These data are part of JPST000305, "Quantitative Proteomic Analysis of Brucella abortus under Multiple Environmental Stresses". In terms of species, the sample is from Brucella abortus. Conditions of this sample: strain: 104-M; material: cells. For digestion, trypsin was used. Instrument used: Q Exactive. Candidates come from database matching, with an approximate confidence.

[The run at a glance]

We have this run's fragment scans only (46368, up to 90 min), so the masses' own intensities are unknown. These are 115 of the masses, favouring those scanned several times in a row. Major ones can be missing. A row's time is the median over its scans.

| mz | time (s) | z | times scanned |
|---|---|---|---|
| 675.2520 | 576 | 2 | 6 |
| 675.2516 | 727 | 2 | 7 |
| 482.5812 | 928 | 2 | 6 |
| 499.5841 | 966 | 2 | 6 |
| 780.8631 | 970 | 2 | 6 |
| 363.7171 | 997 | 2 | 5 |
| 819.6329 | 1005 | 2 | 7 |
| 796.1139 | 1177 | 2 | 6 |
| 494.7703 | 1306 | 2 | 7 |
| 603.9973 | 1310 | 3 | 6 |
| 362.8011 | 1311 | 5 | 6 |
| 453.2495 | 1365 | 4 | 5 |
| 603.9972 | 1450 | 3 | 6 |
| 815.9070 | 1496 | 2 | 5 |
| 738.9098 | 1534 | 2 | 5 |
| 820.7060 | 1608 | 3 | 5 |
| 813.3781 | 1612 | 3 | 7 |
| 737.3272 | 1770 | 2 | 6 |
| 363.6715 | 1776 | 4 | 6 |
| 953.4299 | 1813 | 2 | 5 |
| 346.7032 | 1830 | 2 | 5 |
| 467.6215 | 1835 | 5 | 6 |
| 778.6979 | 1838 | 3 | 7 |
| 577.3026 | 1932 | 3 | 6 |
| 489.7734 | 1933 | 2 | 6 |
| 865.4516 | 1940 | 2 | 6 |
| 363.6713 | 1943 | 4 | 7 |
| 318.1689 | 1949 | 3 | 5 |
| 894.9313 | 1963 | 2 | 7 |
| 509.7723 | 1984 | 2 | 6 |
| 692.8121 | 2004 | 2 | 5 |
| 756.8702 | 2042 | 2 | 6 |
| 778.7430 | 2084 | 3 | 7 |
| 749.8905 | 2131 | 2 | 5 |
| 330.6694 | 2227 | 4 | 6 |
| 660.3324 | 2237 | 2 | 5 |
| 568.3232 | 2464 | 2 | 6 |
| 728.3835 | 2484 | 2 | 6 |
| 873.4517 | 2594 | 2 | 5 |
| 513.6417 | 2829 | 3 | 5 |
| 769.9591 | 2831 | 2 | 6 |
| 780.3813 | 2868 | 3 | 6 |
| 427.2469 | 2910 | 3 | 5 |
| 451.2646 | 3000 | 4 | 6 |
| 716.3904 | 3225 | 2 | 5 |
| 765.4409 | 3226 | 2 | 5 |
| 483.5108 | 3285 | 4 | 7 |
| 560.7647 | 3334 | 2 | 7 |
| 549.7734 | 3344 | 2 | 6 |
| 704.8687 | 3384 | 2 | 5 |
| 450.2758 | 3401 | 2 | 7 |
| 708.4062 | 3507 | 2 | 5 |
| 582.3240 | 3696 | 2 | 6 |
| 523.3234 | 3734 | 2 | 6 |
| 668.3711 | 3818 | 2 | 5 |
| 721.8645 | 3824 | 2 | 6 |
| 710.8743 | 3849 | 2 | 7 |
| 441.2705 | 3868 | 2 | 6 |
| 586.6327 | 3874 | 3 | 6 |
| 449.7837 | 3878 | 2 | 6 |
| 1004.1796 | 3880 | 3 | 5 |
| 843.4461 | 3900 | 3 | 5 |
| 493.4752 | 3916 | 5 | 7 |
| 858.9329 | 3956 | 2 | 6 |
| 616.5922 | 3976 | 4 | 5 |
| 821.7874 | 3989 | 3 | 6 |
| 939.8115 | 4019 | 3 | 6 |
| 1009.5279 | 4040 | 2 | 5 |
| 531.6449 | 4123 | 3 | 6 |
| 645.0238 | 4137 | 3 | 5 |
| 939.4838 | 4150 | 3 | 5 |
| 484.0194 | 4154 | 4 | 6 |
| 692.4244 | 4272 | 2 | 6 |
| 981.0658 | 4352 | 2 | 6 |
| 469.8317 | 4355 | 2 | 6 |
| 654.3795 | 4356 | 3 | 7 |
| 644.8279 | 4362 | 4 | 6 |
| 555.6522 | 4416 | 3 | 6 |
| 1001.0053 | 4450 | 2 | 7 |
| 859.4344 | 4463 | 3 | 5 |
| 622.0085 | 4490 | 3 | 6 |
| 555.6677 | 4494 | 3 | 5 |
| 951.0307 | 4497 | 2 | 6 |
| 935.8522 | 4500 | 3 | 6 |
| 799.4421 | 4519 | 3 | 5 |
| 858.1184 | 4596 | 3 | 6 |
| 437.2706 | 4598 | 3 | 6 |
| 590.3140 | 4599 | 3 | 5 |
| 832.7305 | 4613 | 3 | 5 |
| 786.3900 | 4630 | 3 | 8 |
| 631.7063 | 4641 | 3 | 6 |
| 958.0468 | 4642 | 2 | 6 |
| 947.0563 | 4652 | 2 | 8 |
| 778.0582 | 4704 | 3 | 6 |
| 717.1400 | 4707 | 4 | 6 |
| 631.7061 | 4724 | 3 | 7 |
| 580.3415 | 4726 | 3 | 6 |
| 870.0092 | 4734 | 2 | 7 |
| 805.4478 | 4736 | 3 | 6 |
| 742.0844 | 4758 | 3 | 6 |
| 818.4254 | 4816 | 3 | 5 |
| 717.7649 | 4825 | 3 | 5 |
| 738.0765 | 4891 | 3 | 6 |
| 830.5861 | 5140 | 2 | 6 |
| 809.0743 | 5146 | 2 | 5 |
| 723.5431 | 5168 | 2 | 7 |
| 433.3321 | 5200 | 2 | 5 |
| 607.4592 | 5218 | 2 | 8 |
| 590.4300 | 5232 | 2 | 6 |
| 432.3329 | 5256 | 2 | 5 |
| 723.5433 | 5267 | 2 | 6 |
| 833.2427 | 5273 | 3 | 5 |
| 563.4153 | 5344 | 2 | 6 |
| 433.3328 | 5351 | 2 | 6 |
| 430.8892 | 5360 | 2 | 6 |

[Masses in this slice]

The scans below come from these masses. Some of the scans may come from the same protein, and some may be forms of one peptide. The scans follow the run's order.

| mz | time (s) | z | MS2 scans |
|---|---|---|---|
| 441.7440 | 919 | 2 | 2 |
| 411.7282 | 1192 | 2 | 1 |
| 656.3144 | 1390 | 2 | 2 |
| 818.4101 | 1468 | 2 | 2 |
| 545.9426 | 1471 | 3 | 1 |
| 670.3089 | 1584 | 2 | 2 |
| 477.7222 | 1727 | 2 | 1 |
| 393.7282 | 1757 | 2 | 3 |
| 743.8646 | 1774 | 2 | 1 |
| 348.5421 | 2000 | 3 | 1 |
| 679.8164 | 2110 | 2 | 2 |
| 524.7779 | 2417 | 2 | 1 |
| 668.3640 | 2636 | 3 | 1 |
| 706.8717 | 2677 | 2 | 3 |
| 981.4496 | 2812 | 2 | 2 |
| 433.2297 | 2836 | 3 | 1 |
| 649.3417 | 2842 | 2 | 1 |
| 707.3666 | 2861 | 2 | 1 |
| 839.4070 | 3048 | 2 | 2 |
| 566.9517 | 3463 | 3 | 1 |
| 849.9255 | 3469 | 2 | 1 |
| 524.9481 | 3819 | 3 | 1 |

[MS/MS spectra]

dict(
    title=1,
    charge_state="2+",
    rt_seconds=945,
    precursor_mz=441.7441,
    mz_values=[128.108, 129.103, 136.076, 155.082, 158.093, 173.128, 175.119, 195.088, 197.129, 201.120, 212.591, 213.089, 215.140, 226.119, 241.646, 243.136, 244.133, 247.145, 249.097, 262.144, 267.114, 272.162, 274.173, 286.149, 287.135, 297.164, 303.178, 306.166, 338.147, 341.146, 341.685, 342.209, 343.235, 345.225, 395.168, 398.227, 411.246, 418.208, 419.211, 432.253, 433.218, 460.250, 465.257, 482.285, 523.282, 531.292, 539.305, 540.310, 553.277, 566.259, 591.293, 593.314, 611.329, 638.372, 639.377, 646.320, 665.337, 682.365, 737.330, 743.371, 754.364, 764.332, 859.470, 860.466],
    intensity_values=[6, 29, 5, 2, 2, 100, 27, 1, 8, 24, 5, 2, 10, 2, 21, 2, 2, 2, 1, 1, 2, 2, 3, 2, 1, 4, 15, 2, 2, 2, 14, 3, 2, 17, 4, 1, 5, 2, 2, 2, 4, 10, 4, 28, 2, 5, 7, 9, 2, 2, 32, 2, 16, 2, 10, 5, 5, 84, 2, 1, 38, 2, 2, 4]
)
Proposed sequence: SIAEHGIR, very strong, 99%
Ion assignments: 173.128 (a2); 682.365 (y6); 482.285 (y4); 175.119 (y1); 241.646 (y4 2+); 345.225 (y3); 611.329 (y5); 341.685 (y6 2+); 665.337 (y6-NH3); 395.168 (internal AEHG); 297.164 (y5-H2O 2+); 465.257 (y4-NH3); 272.162 (b3); 593.314 (y5-H2O); 306.166 (y5 2+); 158.093 (y1-NH3); 338.147 (internal AEH); 195.088 (internal HG); 398.227 (y7 2+)
Another precursor seems to contribute: NKPENPDLDQR, 3+, precursor 442.55. Ions: 303.178 (y2); 418.208 (y3); 531.292 (y4); 646.320 (y5); 743.371 (y6)

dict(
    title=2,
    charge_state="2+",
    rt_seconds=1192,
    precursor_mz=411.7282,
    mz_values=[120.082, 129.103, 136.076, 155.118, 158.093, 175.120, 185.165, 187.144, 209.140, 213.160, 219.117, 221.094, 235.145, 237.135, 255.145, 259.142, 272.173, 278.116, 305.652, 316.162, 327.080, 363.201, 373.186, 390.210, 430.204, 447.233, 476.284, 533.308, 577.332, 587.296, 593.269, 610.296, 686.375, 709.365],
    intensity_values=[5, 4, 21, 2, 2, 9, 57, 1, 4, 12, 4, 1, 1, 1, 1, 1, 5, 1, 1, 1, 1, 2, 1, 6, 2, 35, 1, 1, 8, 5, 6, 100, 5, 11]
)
Proposed sequence: LVYGGGTR, very strong, 99%
Ion assignments: 610.296 (y6); 185.165 (a2); 447.233 (y5); 136.076 (immonium Y); 213.160 (b2); 709.365 (y7); 175.120 (y1); 593.269 (y6-NH3); 390.210 (y4); 158.093 (y1-NH3); 430.204 (y5-NH3); 259.142 (y2-NH3); 305.652 (y6 2+); 278.116 (internal YGG); 373.186 (y4-NH3); 316.162 (y3-NH3); 221.094 (internal YG)

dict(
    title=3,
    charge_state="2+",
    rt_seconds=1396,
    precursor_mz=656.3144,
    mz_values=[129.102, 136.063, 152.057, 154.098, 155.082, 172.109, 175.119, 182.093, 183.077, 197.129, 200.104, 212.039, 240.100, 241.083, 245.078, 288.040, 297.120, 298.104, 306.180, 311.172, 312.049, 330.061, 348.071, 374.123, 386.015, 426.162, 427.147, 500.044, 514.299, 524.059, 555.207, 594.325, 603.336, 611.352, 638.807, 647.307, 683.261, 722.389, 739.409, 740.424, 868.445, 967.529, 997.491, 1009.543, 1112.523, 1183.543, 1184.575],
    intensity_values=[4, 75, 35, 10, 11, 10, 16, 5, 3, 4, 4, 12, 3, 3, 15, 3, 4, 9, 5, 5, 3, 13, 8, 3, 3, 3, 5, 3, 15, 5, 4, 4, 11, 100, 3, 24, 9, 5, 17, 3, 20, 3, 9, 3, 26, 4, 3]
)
Proposed sequence: QADEEQPPIER, very strong, 99%
Ion assignments: 611.352 (y5); 1112.523 (y9); 647.307 (prec-H2O 2+); 868.445 (y7); 739.409 (y6); 175.119 (y1); 514.299 (y4); 245.078 (internal DE); 172.109 (a2); 997.491 (y8); 683.261 (b6-H2O); 298.104 (b3-NH3); 722.389 (y6-NH3); 306.180 (y5 2+); 427.147 (b4-NH3); 182.093 (b2-H2O); 555.207 (b5-H2O); 200.104 (b2); 297.120 (b3-H2O); 594.325 (y5-NH3); 426.162 (b4-H2O); 183.077 (b2-NH3)

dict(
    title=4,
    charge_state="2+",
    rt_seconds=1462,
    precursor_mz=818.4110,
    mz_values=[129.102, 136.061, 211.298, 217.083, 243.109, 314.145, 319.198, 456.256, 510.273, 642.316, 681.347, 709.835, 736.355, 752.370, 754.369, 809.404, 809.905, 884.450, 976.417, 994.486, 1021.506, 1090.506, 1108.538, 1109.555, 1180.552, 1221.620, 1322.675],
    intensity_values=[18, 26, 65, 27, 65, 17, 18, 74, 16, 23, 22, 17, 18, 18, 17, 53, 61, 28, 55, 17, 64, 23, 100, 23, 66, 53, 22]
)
Proposed sequence: GGQATLSHLEADHTAK, very strong, 99%
Ion assignments: 1108.538 (y10); 456.256 (y4); 1180.552 (b12); 243.109 (b3); 1021.506 (y9); 809.905 (prec-NH3 2+); 1221.620 (y11); 809.404 (prec-H2O 2+); 884.450 (y8); 642.316 (y6); 1322.675 (y12); 319.198 (y3); 752.370 (b8); 129.102 (y1-H2O); 736.355 (b15-H2O 2+); 994.486 (b10); 314.145 (b4); 709.835 (b14 2+); 510.273 (b6-H2O)

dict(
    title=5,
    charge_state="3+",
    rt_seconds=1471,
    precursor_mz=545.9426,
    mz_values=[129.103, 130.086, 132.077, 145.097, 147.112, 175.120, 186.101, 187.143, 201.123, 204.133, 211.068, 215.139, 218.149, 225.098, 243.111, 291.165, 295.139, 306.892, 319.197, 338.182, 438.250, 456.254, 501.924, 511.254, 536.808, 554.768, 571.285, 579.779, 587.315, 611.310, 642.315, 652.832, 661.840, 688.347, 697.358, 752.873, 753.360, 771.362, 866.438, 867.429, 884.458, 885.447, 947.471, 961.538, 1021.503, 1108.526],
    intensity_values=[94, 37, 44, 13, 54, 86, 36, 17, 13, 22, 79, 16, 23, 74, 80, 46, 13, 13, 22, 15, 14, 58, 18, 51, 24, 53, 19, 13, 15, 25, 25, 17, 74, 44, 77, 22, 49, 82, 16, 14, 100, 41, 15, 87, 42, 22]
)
Same neutral mass as scan 4, in a different charge state and at about the same time. Shared peaks include scan 4's b3, y3, y4, y6, y8, y9 and y10.
Proposed sequence: GGQATLSHLEADHTAK, very strong, 99%
Ion assignments: 884.458 (y8); 129.103 (y1-H2O); 771.362 (y7); 243.111 (b3); 697.358 (y13 2+); 225.098 (b3-H2O); 661.840 (y12 2+); 456.254 (y4); 147.112 (y1); 554.768 (y10 2+); 511.254 (y9 2+); 753.360 (y7-H2O); 688.347 (y13-H2O 2+); 1021.503 (y9); 130.086 (y1-NH3); 611.310 (y11 2+); 642.315 (y6); 218.149 (y2); 319.197 (y3); 752.873 (y14-NH3 2+); 1108.526 (y10); 571.285 (y5); 652.832 (y12-H2O 2+); 187.143 (internal TL-CO); 215.139 (internal TL); 866.438 (y8-H2O); 338.182 (internal LSH); 867.429 (y8-NH3); 438.250 (y4-H2O); 201.123 (y2-NH3)

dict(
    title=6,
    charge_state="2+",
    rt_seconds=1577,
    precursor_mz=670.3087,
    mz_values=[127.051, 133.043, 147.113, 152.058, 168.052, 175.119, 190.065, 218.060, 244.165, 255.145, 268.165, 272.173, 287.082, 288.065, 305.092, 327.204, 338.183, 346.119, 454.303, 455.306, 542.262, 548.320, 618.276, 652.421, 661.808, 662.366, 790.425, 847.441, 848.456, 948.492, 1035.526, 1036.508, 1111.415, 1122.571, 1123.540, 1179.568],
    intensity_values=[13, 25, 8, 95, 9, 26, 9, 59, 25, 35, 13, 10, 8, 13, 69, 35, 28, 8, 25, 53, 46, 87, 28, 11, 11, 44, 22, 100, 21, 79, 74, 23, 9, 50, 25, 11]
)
Proposed sequence: C(+57.02)GSSTGQNPLYR, very strong, 99%
Ion assignments: 847.441 (y7); 548.320 (y4); 948.492 (y8); 1035.526 (y9); 305.092 (b3); 218.060 (b2); 662.366 (y5); 338.183 (y2); 175.119 (y1); 133.043 (a1); 790.425 (y6); 1179.568 (y11); 190.065 (a2); 287.082 (b3-H2O)

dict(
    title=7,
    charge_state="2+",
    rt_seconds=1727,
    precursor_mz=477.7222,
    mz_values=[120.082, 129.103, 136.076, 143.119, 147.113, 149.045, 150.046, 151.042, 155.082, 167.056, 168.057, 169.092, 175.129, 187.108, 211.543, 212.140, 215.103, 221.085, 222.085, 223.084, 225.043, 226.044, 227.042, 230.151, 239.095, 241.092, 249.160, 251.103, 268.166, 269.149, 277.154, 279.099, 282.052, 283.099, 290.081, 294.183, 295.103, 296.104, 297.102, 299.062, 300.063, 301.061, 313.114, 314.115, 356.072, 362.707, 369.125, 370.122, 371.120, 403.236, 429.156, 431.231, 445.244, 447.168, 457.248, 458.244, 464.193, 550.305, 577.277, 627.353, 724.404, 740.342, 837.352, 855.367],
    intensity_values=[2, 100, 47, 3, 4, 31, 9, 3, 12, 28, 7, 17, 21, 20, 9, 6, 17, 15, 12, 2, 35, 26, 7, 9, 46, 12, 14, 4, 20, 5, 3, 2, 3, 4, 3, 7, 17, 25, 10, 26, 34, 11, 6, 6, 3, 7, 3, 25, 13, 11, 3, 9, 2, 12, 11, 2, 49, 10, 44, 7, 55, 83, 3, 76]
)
Proposed sequence: VDYIC(+57.02)ER, very strong, 99%
Ion assignments: 740.342 (y5); 855.367 (y6); 464.193 (y3); 136.076 (immonium Y); 577.277 (y4); 187.108 (a2); 215.103 (b2); 447.168 (y3-NH3); 837.352 (y6-H2O)

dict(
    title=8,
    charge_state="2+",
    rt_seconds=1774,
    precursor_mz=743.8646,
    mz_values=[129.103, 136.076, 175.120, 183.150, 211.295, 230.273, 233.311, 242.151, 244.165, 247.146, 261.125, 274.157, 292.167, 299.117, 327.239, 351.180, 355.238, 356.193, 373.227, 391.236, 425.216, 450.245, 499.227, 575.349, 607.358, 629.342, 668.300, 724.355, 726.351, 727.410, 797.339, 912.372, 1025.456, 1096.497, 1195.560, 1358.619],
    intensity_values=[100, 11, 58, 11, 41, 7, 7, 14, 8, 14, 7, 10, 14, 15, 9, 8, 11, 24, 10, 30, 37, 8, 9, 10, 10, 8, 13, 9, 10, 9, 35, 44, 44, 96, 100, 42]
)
Proposed sequence: KYVAIDEQDSYR, very strong, 99%
Ion assignments: 1195.560 (y10); 1096.497 (y9); 175.120 (y1); 1025.456 (y8); 912.372 (y7); 1358.619 (y11); 425.216 (y3); 797.339 (y6); 391.236 (b3); 292.167 (b2); 668.300 (y5); 136.076 (immonium Y); 274.157 (b2-H2O); 373.227 (b3-H2O); 575.349 (b5)

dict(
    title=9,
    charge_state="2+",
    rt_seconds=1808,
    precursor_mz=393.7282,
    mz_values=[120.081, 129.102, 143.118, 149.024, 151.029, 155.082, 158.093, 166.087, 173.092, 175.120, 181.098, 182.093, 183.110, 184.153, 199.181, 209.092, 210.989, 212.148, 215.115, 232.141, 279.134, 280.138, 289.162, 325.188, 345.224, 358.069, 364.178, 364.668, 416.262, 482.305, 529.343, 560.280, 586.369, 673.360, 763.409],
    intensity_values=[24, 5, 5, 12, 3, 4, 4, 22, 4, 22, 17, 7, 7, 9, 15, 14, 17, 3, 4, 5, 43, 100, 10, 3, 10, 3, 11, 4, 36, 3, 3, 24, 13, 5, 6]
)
Proposed sequence: EAGLALGR, very strong, 99%
Ion assignments: 416.262 (y4); 175.120 (y1); 586.369 (y6); 345.224 (y3); 232.141 (y2); 173.092 (a2); 215.115 (y2-NH3); 158.093 (y1-NH3); 529.343 (y5)

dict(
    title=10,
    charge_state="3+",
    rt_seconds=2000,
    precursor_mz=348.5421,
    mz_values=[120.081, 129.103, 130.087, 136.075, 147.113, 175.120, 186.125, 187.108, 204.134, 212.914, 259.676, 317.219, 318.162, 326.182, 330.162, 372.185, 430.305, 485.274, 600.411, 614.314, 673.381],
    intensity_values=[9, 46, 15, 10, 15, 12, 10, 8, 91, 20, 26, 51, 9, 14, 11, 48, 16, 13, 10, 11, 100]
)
Proposed sequence: KAGDLEIIGK, very strong, 99%
Ion assignments: 204.134 (y2); 317.219 (y3); 372.185 (b4); 129.103 (y1-H2O); 430.305 (y4); 147.113 (y1); 130.087 (y1-NH3); 485.274 (b5); 614.314 (b6); 186.125 (y2-H2O); 120.081 (b3-H2O 2+); 187.108 (y2-NH3)

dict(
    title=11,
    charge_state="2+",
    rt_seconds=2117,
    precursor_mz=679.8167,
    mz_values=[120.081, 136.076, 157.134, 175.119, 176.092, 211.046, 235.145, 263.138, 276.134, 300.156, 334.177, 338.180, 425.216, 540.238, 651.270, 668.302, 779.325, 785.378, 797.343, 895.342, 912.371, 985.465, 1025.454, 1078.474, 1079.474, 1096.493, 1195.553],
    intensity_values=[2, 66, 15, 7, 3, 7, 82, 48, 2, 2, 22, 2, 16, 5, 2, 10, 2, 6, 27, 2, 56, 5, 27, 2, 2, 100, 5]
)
Against scan 8, this peptide measures about 128.10 Da lighter. Recurring here: scan 8's y1, y3, y5, y6, y7, y8, y9 and y10. Moved by the same mass: scan 8's b3 to 263.138 (b2 here).
Proposed sequence: YVAIDEQDSYR, very strong, 99%
Ion assignments: 1096.493 (y9); 235.145 (a2); 136.076 (immonium Y); 912.371 (y7); 263.138 (b2); 1025.454 (y8); 797.343 (y6); 334.177 (b3); 425.216 (y3); 668.302 (y5); 175.119 (y1); 1195.553 (y10); 540.238 (y4); 779.325 (y6-H2O); 1079.474 (y9-NH3); 300.156 (internal AID); 895.342 (y7-NH3); 338.180 (y2); 1078.474 (y9-H2O); 651.270 (y5-NH3)

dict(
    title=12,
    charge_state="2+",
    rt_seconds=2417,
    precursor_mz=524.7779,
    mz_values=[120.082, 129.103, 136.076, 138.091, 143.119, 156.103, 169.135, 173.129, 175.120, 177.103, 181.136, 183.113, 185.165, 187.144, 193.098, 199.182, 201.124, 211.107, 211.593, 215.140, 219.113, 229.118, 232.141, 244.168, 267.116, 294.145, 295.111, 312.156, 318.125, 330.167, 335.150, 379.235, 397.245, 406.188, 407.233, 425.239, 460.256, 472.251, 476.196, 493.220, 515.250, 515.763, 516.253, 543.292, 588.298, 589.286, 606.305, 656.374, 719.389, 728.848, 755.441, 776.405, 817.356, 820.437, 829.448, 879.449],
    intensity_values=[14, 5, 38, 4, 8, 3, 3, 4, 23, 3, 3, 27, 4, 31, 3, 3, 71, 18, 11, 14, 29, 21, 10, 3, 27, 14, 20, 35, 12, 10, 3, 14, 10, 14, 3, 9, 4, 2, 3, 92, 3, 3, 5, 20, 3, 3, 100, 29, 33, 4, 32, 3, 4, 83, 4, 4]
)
Proposed sequence: EVTLLSAC(+57.02)R, very strong, 99%
Ion assignments: 606.305 (y5); 493.220 (y4); 820.437 (y7); 201.124 (a2); 312.156 (b3-H2O); 719.389 (y6); 187.144 (internal TL-CO); 175.120 (y1); 229.118 (b2); 211.107 (b2-H2O); 406.188 (y3); 215.140 (internal TL); 318.125 (y2-NH3); 330.167 (b3); 425.239 (b4-H2O); 460.256 (y8 2+); 588.298 (y5-H2O); 335.150 (y2); 476.196 (y4-NH3)

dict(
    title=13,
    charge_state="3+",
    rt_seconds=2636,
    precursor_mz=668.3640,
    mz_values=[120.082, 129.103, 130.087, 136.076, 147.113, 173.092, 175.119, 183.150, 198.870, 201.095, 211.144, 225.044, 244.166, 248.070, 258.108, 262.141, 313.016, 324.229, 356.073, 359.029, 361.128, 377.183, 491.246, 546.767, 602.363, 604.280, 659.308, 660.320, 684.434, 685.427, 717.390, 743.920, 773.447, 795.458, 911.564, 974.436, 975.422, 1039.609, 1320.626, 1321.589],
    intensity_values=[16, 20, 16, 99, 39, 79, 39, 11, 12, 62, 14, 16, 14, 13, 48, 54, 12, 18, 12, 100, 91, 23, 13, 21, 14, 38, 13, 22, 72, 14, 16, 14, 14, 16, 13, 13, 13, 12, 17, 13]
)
Proposed sequence: AEGFIHTAHQVQPLIVDK, strong, 90%
Ion assignments: 173.092 (a2); 684.434 (y6); 262.141 (y2); 258.108 (b3); 147.113 (y1); 660.320 (b12 2+); 546.767 (b10 2+); 129.103 (y1-H2O); 324.229 (internal PLI); 795.458 (y7-NH3); 130.087 (y1-NH3); 120.082 (immonium F); 911.564 (y8); 1039.609 (y9)

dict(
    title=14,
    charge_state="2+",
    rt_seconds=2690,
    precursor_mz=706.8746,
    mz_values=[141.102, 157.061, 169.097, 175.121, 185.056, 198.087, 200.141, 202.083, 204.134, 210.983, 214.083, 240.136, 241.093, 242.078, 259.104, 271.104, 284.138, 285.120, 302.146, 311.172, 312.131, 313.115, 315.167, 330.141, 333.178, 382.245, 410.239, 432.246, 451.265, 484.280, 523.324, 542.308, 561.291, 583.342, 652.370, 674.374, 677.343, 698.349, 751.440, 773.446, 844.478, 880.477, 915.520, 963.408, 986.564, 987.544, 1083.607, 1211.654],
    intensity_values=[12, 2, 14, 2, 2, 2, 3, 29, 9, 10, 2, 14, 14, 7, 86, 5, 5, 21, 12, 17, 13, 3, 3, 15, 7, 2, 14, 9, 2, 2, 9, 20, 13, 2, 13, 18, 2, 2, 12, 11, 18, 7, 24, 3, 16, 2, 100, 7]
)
Proposed sequence: SNGAPAAAVLEVEGK, very strong, 99%
Ion assignments: 1083.607 (y11); 259.104 (b3); 202.083 (b2); 915.520 (y9); 542.308 (y11 2+); 674.374 (y6); 844.478 (y8); 311.172 (internal APAA); 330.141 (b4); 241.093 (b3-H2O); 410.239 (internal PAAAV); 240.136 (internal APA); 169.097 (internal AP); 561.291 (y5); 312.131 (b4-H2O); 302.146 (a4); 141.102 (internal AP-CO); 773.446 (y7); 523.324 (internal PAAAVL); 432.246 (y4); 204.134 (y2); 242.078 (b3-NH3); 333.178 (y3); 315.167 (y3-H2O); 313.115 (b4-NH3); 185.056 (b2-NH3)

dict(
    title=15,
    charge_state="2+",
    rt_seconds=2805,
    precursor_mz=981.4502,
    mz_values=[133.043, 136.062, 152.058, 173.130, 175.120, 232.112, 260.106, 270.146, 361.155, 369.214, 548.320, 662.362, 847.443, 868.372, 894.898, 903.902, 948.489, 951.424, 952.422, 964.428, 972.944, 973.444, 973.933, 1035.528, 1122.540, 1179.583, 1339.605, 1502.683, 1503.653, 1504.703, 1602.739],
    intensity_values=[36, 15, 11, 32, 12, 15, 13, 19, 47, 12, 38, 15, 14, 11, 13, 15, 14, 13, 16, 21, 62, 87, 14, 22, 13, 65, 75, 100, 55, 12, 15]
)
Relative to scan 6, the neutral mass is about 622.28 Da heavier. Shared peaks include that scan's y1, y4, y5, y7, y8, y9 and y11.
Proposed sequence: SIC(+57.02)VYC(+57.02)GSSTGQNPLYR, very strong, 99%
Ion assignments: 1502.683 (y13); 973.444 (prec-NH3 2+ 13C); 1339.605 (y12); 1179.583 (y11); 972.944 (prec-NH3 2+); 361.155 (b3); 548.320 (y4); 133.043 (immonium C(cam)); 173.130 (a2); 1035.528 (y9); 232.112 (internal C(+57.02)V-CO); 662.362 (y5); 948.489 (y8); 847.443 (y7); 260.106 (internal C(+57.02)V); 1122.540 (y10); 175.120 (y1)

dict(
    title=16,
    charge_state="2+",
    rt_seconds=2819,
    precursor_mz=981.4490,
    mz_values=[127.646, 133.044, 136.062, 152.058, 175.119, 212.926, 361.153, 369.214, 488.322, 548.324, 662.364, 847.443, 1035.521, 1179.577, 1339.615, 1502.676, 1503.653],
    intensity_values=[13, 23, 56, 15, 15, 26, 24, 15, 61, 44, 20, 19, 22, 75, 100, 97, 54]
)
Same precursor as scan 15 and at about the same time. Shared peaks include scan 15's y1, y4, y5, y7, y9, y11, y12 and y13.
Proposed sequence: SIC(+57.02)VYC(+57.02)GSSTGQNPLYR, very strong, 99%
Ion assignments: 1339.615 (y12); 1502.676 (y13); 1179.577 (y11); 548.324 (y4); 361.153 (b3); 133.044 (immonium C(cam)); 1035.521 (y9); 662.364 (y5); 847.443 (y7); 175.119 (y1)

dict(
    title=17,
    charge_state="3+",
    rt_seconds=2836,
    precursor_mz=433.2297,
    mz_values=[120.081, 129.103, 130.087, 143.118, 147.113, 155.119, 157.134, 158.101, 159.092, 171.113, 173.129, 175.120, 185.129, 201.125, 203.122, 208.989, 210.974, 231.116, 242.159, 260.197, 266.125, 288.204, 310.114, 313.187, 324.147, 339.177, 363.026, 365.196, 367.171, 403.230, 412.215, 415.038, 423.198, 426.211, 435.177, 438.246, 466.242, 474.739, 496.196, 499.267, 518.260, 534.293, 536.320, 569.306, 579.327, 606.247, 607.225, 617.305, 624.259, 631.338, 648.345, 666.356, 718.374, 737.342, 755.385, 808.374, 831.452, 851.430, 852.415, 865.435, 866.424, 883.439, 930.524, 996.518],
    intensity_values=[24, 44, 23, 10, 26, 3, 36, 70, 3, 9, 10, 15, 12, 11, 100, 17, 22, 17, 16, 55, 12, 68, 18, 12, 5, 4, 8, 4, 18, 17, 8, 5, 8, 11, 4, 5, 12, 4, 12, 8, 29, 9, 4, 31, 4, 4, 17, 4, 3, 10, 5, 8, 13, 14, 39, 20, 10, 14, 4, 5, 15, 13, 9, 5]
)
Proposed sequence: MVALQWHGDLK, very strong, 99%
Ion assignments: 203.122 (a2); 260.197 (y2); 129.103 (y1-H2O); 755.385 (y6); 569.306 (y5); 147.113 (y1); 130.087 (y1-NH3); 310.114 (internal HGD); 231.116 (b2); 866.424 (b7); 883.439 (y7); 313.187 (internal ALQ); 496.196 (internal WHGD); 534.293 (y9 2+); 423.198 (internal HGDL); 499.267 (internal ALQW); 865.435 (y7-H2O); 996.518 (y8); 159.092 (immonium W)
Another precursor seems to contribute: TGAHVLSLDDLR, 3+, precursor 432.90. Ions: 175.120 (y1); 288.204 (y2); 367.171 (b4); 403.230 (y3); 466.242 (b5); 518.260 (y4); 579.327 (b6); 631.338 (y5); 666.356 (b7); 718.374 (y6); 930.524 (y8)

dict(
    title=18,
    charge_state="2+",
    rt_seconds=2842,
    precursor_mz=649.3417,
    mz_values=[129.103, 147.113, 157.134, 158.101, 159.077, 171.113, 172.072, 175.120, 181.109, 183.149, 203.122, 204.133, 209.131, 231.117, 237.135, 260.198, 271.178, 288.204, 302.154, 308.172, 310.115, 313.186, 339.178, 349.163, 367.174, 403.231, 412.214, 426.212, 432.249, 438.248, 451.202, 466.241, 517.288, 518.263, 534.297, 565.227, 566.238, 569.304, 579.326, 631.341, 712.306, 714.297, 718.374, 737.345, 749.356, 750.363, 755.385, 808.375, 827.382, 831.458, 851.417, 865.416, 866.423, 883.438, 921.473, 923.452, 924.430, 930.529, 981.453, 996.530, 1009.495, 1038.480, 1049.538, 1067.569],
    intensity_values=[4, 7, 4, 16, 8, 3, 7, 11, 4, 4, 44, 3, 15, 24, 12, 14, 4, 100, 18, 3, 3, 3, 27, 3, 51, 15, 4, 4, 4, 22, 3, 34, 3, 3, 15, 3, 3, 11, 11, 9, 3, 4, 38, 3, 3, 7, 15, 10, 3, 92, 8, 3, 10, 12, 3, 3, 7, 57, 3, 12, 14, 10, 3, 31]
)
The same neutral mass as scan 17, in a different charge state and at about the same time. Recurring here: scan 17's b2, b7, y1, y2, y5, y6, y7 and y8.
Proposed sequence: MVALQWHGDLK, very strong, 99%
Ion assignments: 203.122 (a2); 1067.569 (y9); 231.117 (b2); 302.154 (b3); 755.385 (y6); 260.198 (y2); 996.530 (y8); 883.438 (y7); 569.304 (y5); 1038.480 (b9); 866.423 (b7); 147.113 (y1); 129.103 (y1-H2O); 432.249 (y4); 923.452 (b8); 1049.538 (y9-H2O); 313.186 (internal ALQ); 310.115 (internal HGD)
Another precursor seems to contribute: TGAHVLSLDDLR, 2+, precursor 648.85. Ions: 159.077 (b2); 175.120 (y1); 288.204 (y2); 367.174 (b4); 403.231 (y3); 466.241 (b5); 579.326 (b6); 631.341 (y5); 718.374 (y6); 831.458 (y7); 930.529 (y8); 1009.495 (b10)

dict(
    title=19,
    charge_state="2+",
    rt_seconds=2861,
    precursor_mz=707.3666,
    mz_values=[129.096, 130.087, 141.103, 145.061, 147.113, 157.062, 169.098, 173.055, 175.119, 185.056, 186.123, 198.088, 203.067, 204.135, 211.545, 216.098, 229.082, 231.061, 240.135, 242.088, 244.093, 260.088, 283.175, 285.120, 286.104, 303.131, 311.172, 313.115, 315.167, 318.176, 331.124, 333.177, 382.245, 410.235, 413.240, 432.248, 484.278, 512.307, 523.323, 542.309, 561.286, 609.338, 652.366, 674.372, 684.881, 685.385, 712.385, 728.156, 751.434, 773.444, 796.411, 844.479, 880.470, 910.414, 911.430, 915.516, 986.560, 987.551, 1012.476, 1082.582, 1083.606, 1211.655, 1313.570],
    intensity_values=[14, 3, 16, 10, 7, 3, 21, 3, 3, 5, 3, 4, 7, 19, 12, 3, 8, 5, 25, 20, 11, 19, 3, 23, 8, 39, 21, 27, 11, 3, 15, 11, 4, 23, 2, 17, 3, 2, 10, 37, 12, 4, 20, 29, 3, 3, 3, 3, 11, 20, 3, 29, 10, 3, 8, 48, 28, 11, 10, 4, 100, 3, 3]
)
Against scan 14, this peptide measures about 0.98 Da heavier. Shared peaks include that scan's y4, y5, y6, y7, y8, y9, y11 and y11 2+. Shifted by that mass: that scan's b2 to 203.067, b3 to 260.088, b4 to 331.124.
Proposed sequence: SN(+0.98)GAPAAAVLEVEGK, very strong, 98%
Ion assignments: 1083.606 (y11); 915.516 (y9); 303.131 (a4); 542.309 (y11 2+); 674.372 (y6); 844.479 (y8); 986.560 (y10); 313.115 (b4-H2O); 240.135 (internal APA); 169.098 (internal AP); 311.172 (internal APAA); 773.444 (y7); 204.135 (y2); 260.088 (b3); 432.248 (y4); 141.103 (internal AP-CO); 331.124 (b4); 561.286 (y5); 333.177 (y3); 244.093 (internal N(+0.98)GA); 315.167 (y3-H2O); 523.323 (internal PAAAVL); 145.061 (internal N(+0.98)G-CO); 147.113 (y1); 203.067 (b2); 185.056 (b2-H2O); 1211.655 (y13); 173.055 (internal N(+0.98)G); 186.123 (y2-H2O); 130.087 (y1-NH3); 413.240 (internal AVLE)

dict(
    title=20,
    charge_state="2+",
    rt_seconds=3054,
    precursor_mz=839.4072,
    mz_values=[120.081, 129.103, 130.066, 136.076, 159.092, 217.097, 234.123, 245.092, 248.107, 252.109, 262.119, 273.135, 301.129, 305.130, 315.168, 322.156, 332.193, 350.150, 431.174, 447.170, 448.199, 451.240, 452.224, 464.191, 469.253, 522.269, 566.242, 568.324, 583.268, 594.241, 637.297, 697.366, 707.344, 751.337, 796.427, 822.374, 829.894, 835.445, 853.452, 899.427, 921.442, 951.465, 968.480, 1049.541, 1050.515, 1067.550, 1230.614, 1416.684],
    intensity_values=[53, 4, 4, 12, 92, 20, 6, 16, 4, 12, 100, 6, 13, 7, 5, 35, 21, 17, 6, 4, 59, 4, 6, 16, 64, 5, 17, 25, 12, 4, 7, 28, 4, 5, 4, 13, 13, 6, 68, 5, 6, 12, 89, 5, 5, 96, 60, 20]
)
Proposed sequence: not identified

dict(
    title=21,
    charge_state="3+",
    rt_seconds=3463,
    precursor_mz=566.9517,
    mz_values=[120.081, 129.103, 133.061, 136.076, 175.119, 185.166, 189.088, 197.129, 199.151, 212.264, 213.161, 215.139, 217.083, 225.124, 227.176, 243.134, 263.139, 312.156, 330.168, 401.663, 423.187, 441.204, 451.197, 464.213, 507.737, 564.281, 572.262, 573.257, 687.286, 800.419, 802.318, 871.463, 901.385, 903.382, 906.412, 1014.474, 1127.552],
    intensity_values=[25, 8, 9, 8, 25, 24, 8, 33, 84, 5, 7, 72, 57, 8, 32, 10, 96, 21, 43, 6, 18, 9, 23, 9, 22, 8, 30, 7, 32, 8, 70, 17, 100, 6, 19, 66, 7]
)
Proposed sequence: ELSELIIVDDMHER, very strong, 99%
Ion assignments: 901.385 (y7); 215.139 (a2); 802.318 (y6); 1014.474 (y8); 217.083 (internal SE); 330.168 (b3); 687.286 (y5); 227.176 (internal LI); 572.262 (y4); 175.119 (y1); 185.166 (internal IV-CO); 451.197 (y7 2+); 507.737 (y8 2+); 312.156 (b3-H2O); 243.134 (b2); 441.204 (b4-H2O); 564.281 (y9 2+); 225.124 (b2-H2O); 189.088 (internal SE-CO); 1127.552 (y9); 213.161 (internal IV); 401.663 (y6 2+)

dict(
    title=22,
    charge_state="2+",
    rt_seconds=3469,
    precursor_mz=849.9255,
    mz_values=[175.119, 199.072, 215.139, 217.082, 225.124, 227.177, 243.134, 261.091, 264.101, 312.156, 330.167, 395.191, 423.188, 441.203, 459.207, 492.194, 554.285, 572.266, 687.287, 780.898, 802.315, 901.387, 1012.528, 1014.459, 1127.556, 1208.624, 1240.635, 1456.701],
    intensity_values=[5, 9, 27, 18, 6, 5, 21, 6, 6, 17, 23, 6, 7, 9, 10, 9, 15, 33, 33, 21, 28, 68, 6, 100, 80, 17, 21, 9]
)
Same neutral mass as scan 21, at another charge and at about the same time. Shared peaks include that scan's b3, y1, y4, y5, y6, y7, y8 and y9.
Proposed sequence: ELSELIIVDDMHER, very strong, 99%
Ion assignments: 1014.459 (y8); 1127.556 (y9); 901.387 (y7); 572.266 (y4); 687.287 (y5); 802.315 (y6); 215.139 (a2); 330.167 (b3); 1240.635 (y10); 243.134 (b2); 217.082 (internal SE); 312.156 (b3-H2O); 554.285 (b5-H2O); 459.207 (b4); 441.203 (b4-H2O); 1456.701 (y12); 199.072 (internal SE-H2O); 225.124 (b2-H2O); 227.177 (internal LI); 175.119 (y1)

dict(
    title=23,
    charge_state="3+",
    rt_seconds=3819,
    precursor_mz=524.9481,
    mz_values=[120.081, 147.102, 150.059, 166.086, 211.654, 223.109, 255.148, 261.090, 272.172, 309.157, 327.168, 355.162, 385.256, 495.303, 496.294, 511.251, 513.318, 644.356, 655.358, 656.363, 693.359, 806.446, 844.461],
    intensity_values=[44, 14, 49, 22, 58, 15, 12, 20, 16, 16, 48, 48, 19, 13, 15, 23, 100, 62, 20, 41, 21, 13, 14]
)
Proposed sequence: no reliable match

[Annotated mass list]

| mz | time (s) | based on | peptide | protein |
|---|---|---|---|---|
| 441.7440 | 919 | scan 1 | SIAEHGIR | Cytokinin riboside 5'-monophosphate phosphoribohydrolase (Q57ES8) |
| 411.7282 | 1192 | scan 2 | LVYGGGTR | Cytokinin riboside 5'-monophosphate phosphoribohydrolase (Q57ES8) |
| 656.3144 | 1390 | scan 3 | QADEEQPPIER | C-type lysozyme inhibitor domain-containing protein (Q57FR6) |
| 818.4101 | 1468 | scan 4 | GGQATLSHLEADHTAK | C-type lysozyme inhibitor domain-containing protein (Q57FR6) |
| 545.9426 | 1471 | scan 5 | GGQATLSHLEADHTAK | C-type lysozyme inhibitor domain-containing protein (Q57FR6) |
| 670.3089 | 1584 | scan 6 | C(+57.02)GSSTGQNPLYR | Cytokinin riboside 5'-monophosphate phosphoribohydrolase (Q57ES8) |
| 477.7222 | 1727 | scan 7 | VDYIC(+57.02)ER | C-type lysozyme inhibitor domain-containing protein (Q57FR6) |
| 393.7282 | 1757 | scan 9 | EAGLALGR | Cytokinin riboside 5'-monophosphate phosphoribohydrolase (Q57ES8) |
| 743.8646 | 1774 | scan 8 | KYVAIDEQDSYR | C-type lysozyme inhibitor domain-containing protein (Q57FR6) |
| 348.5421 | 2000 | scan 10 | KAGDLEIIGK | Cytokinin riboside 5'-monophosphate phosphoribohydrolase (Q57ES8) |
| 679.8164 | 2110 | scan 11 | YVAIDEQDSYR | C-type lysozyme inhibitor domain-containing protein (Q57FR6) |
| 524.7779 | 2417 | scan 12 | EVTLLSAC(+57.02)R | C-type lysozyme inhibitor domain-containing protein (Q57FR6) |
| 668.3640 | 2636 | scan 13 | AEGFIHTAHQVQPLIVDK | Cytokinin riboside 5'-monophosphate phosphoribohydrolase (Q57ES8) |
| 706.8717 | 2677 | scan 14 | SNGAPAAAVLEVEGK | C-type lysozyme inhibitor domain-containing protein (Q57FR6) |
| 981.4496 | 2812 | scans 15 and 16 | SIC(+57.02)VYC(+57.02)GSSTGQNPLYR | Cytokinin riboside 5'-monophosphate phosphoribohydrolase (Q57ES8) |
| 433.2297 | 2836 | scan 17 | MVALQWHGDLK | C-type lysozyme inhibitor domain-containing protein (Q57FR6) |
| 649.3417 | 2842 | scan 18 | MVALQWHGDLK | C-type lysozyme inhibitor domain-containing protein (Q57FR6) |
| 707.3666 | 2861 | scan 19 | SN(+0.98)GAPAAAVLEVEGK | C-type lysozyme inhibitor domain-containing protein (Q57FR6) |
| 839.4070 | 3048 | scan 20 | unlabelled | - |
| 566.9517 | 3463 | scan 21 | ELSELIIVDDMHER | Cytokinin riboside 5'-monophosphate phosphoribohydrolase (Q57ES8) |
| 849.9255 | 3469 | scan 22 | ELSELIIVDDMHER | Cytokinin riboside 5'-monophosphate phosphoribohydrolase (Q57ES8) |
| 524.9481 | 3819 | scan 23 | unlabelled | - |

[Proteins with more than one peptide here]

- Scans 1, 2, 6, 9, 10, 13, 15, 16, 21 and 22: 8 peptides of Cytokinin riboside 5'-monophosphate phosphoribohydrolase (BruAb1_0461, Q57ES8). These scans cover residues 6-46, 83-96, 157-174 and 190-199 of its 200 residues.
- Scans 3, 4, 5, 7, 8, 11, 12, 14, 17, 18 and 19: 8 peptides of C-type lysozyme inhibitor domain-containing protein (BruAb1_0102, Q57FR6). These scans cover residues 134-151, 162-199 and 204-228 of its 234 residues.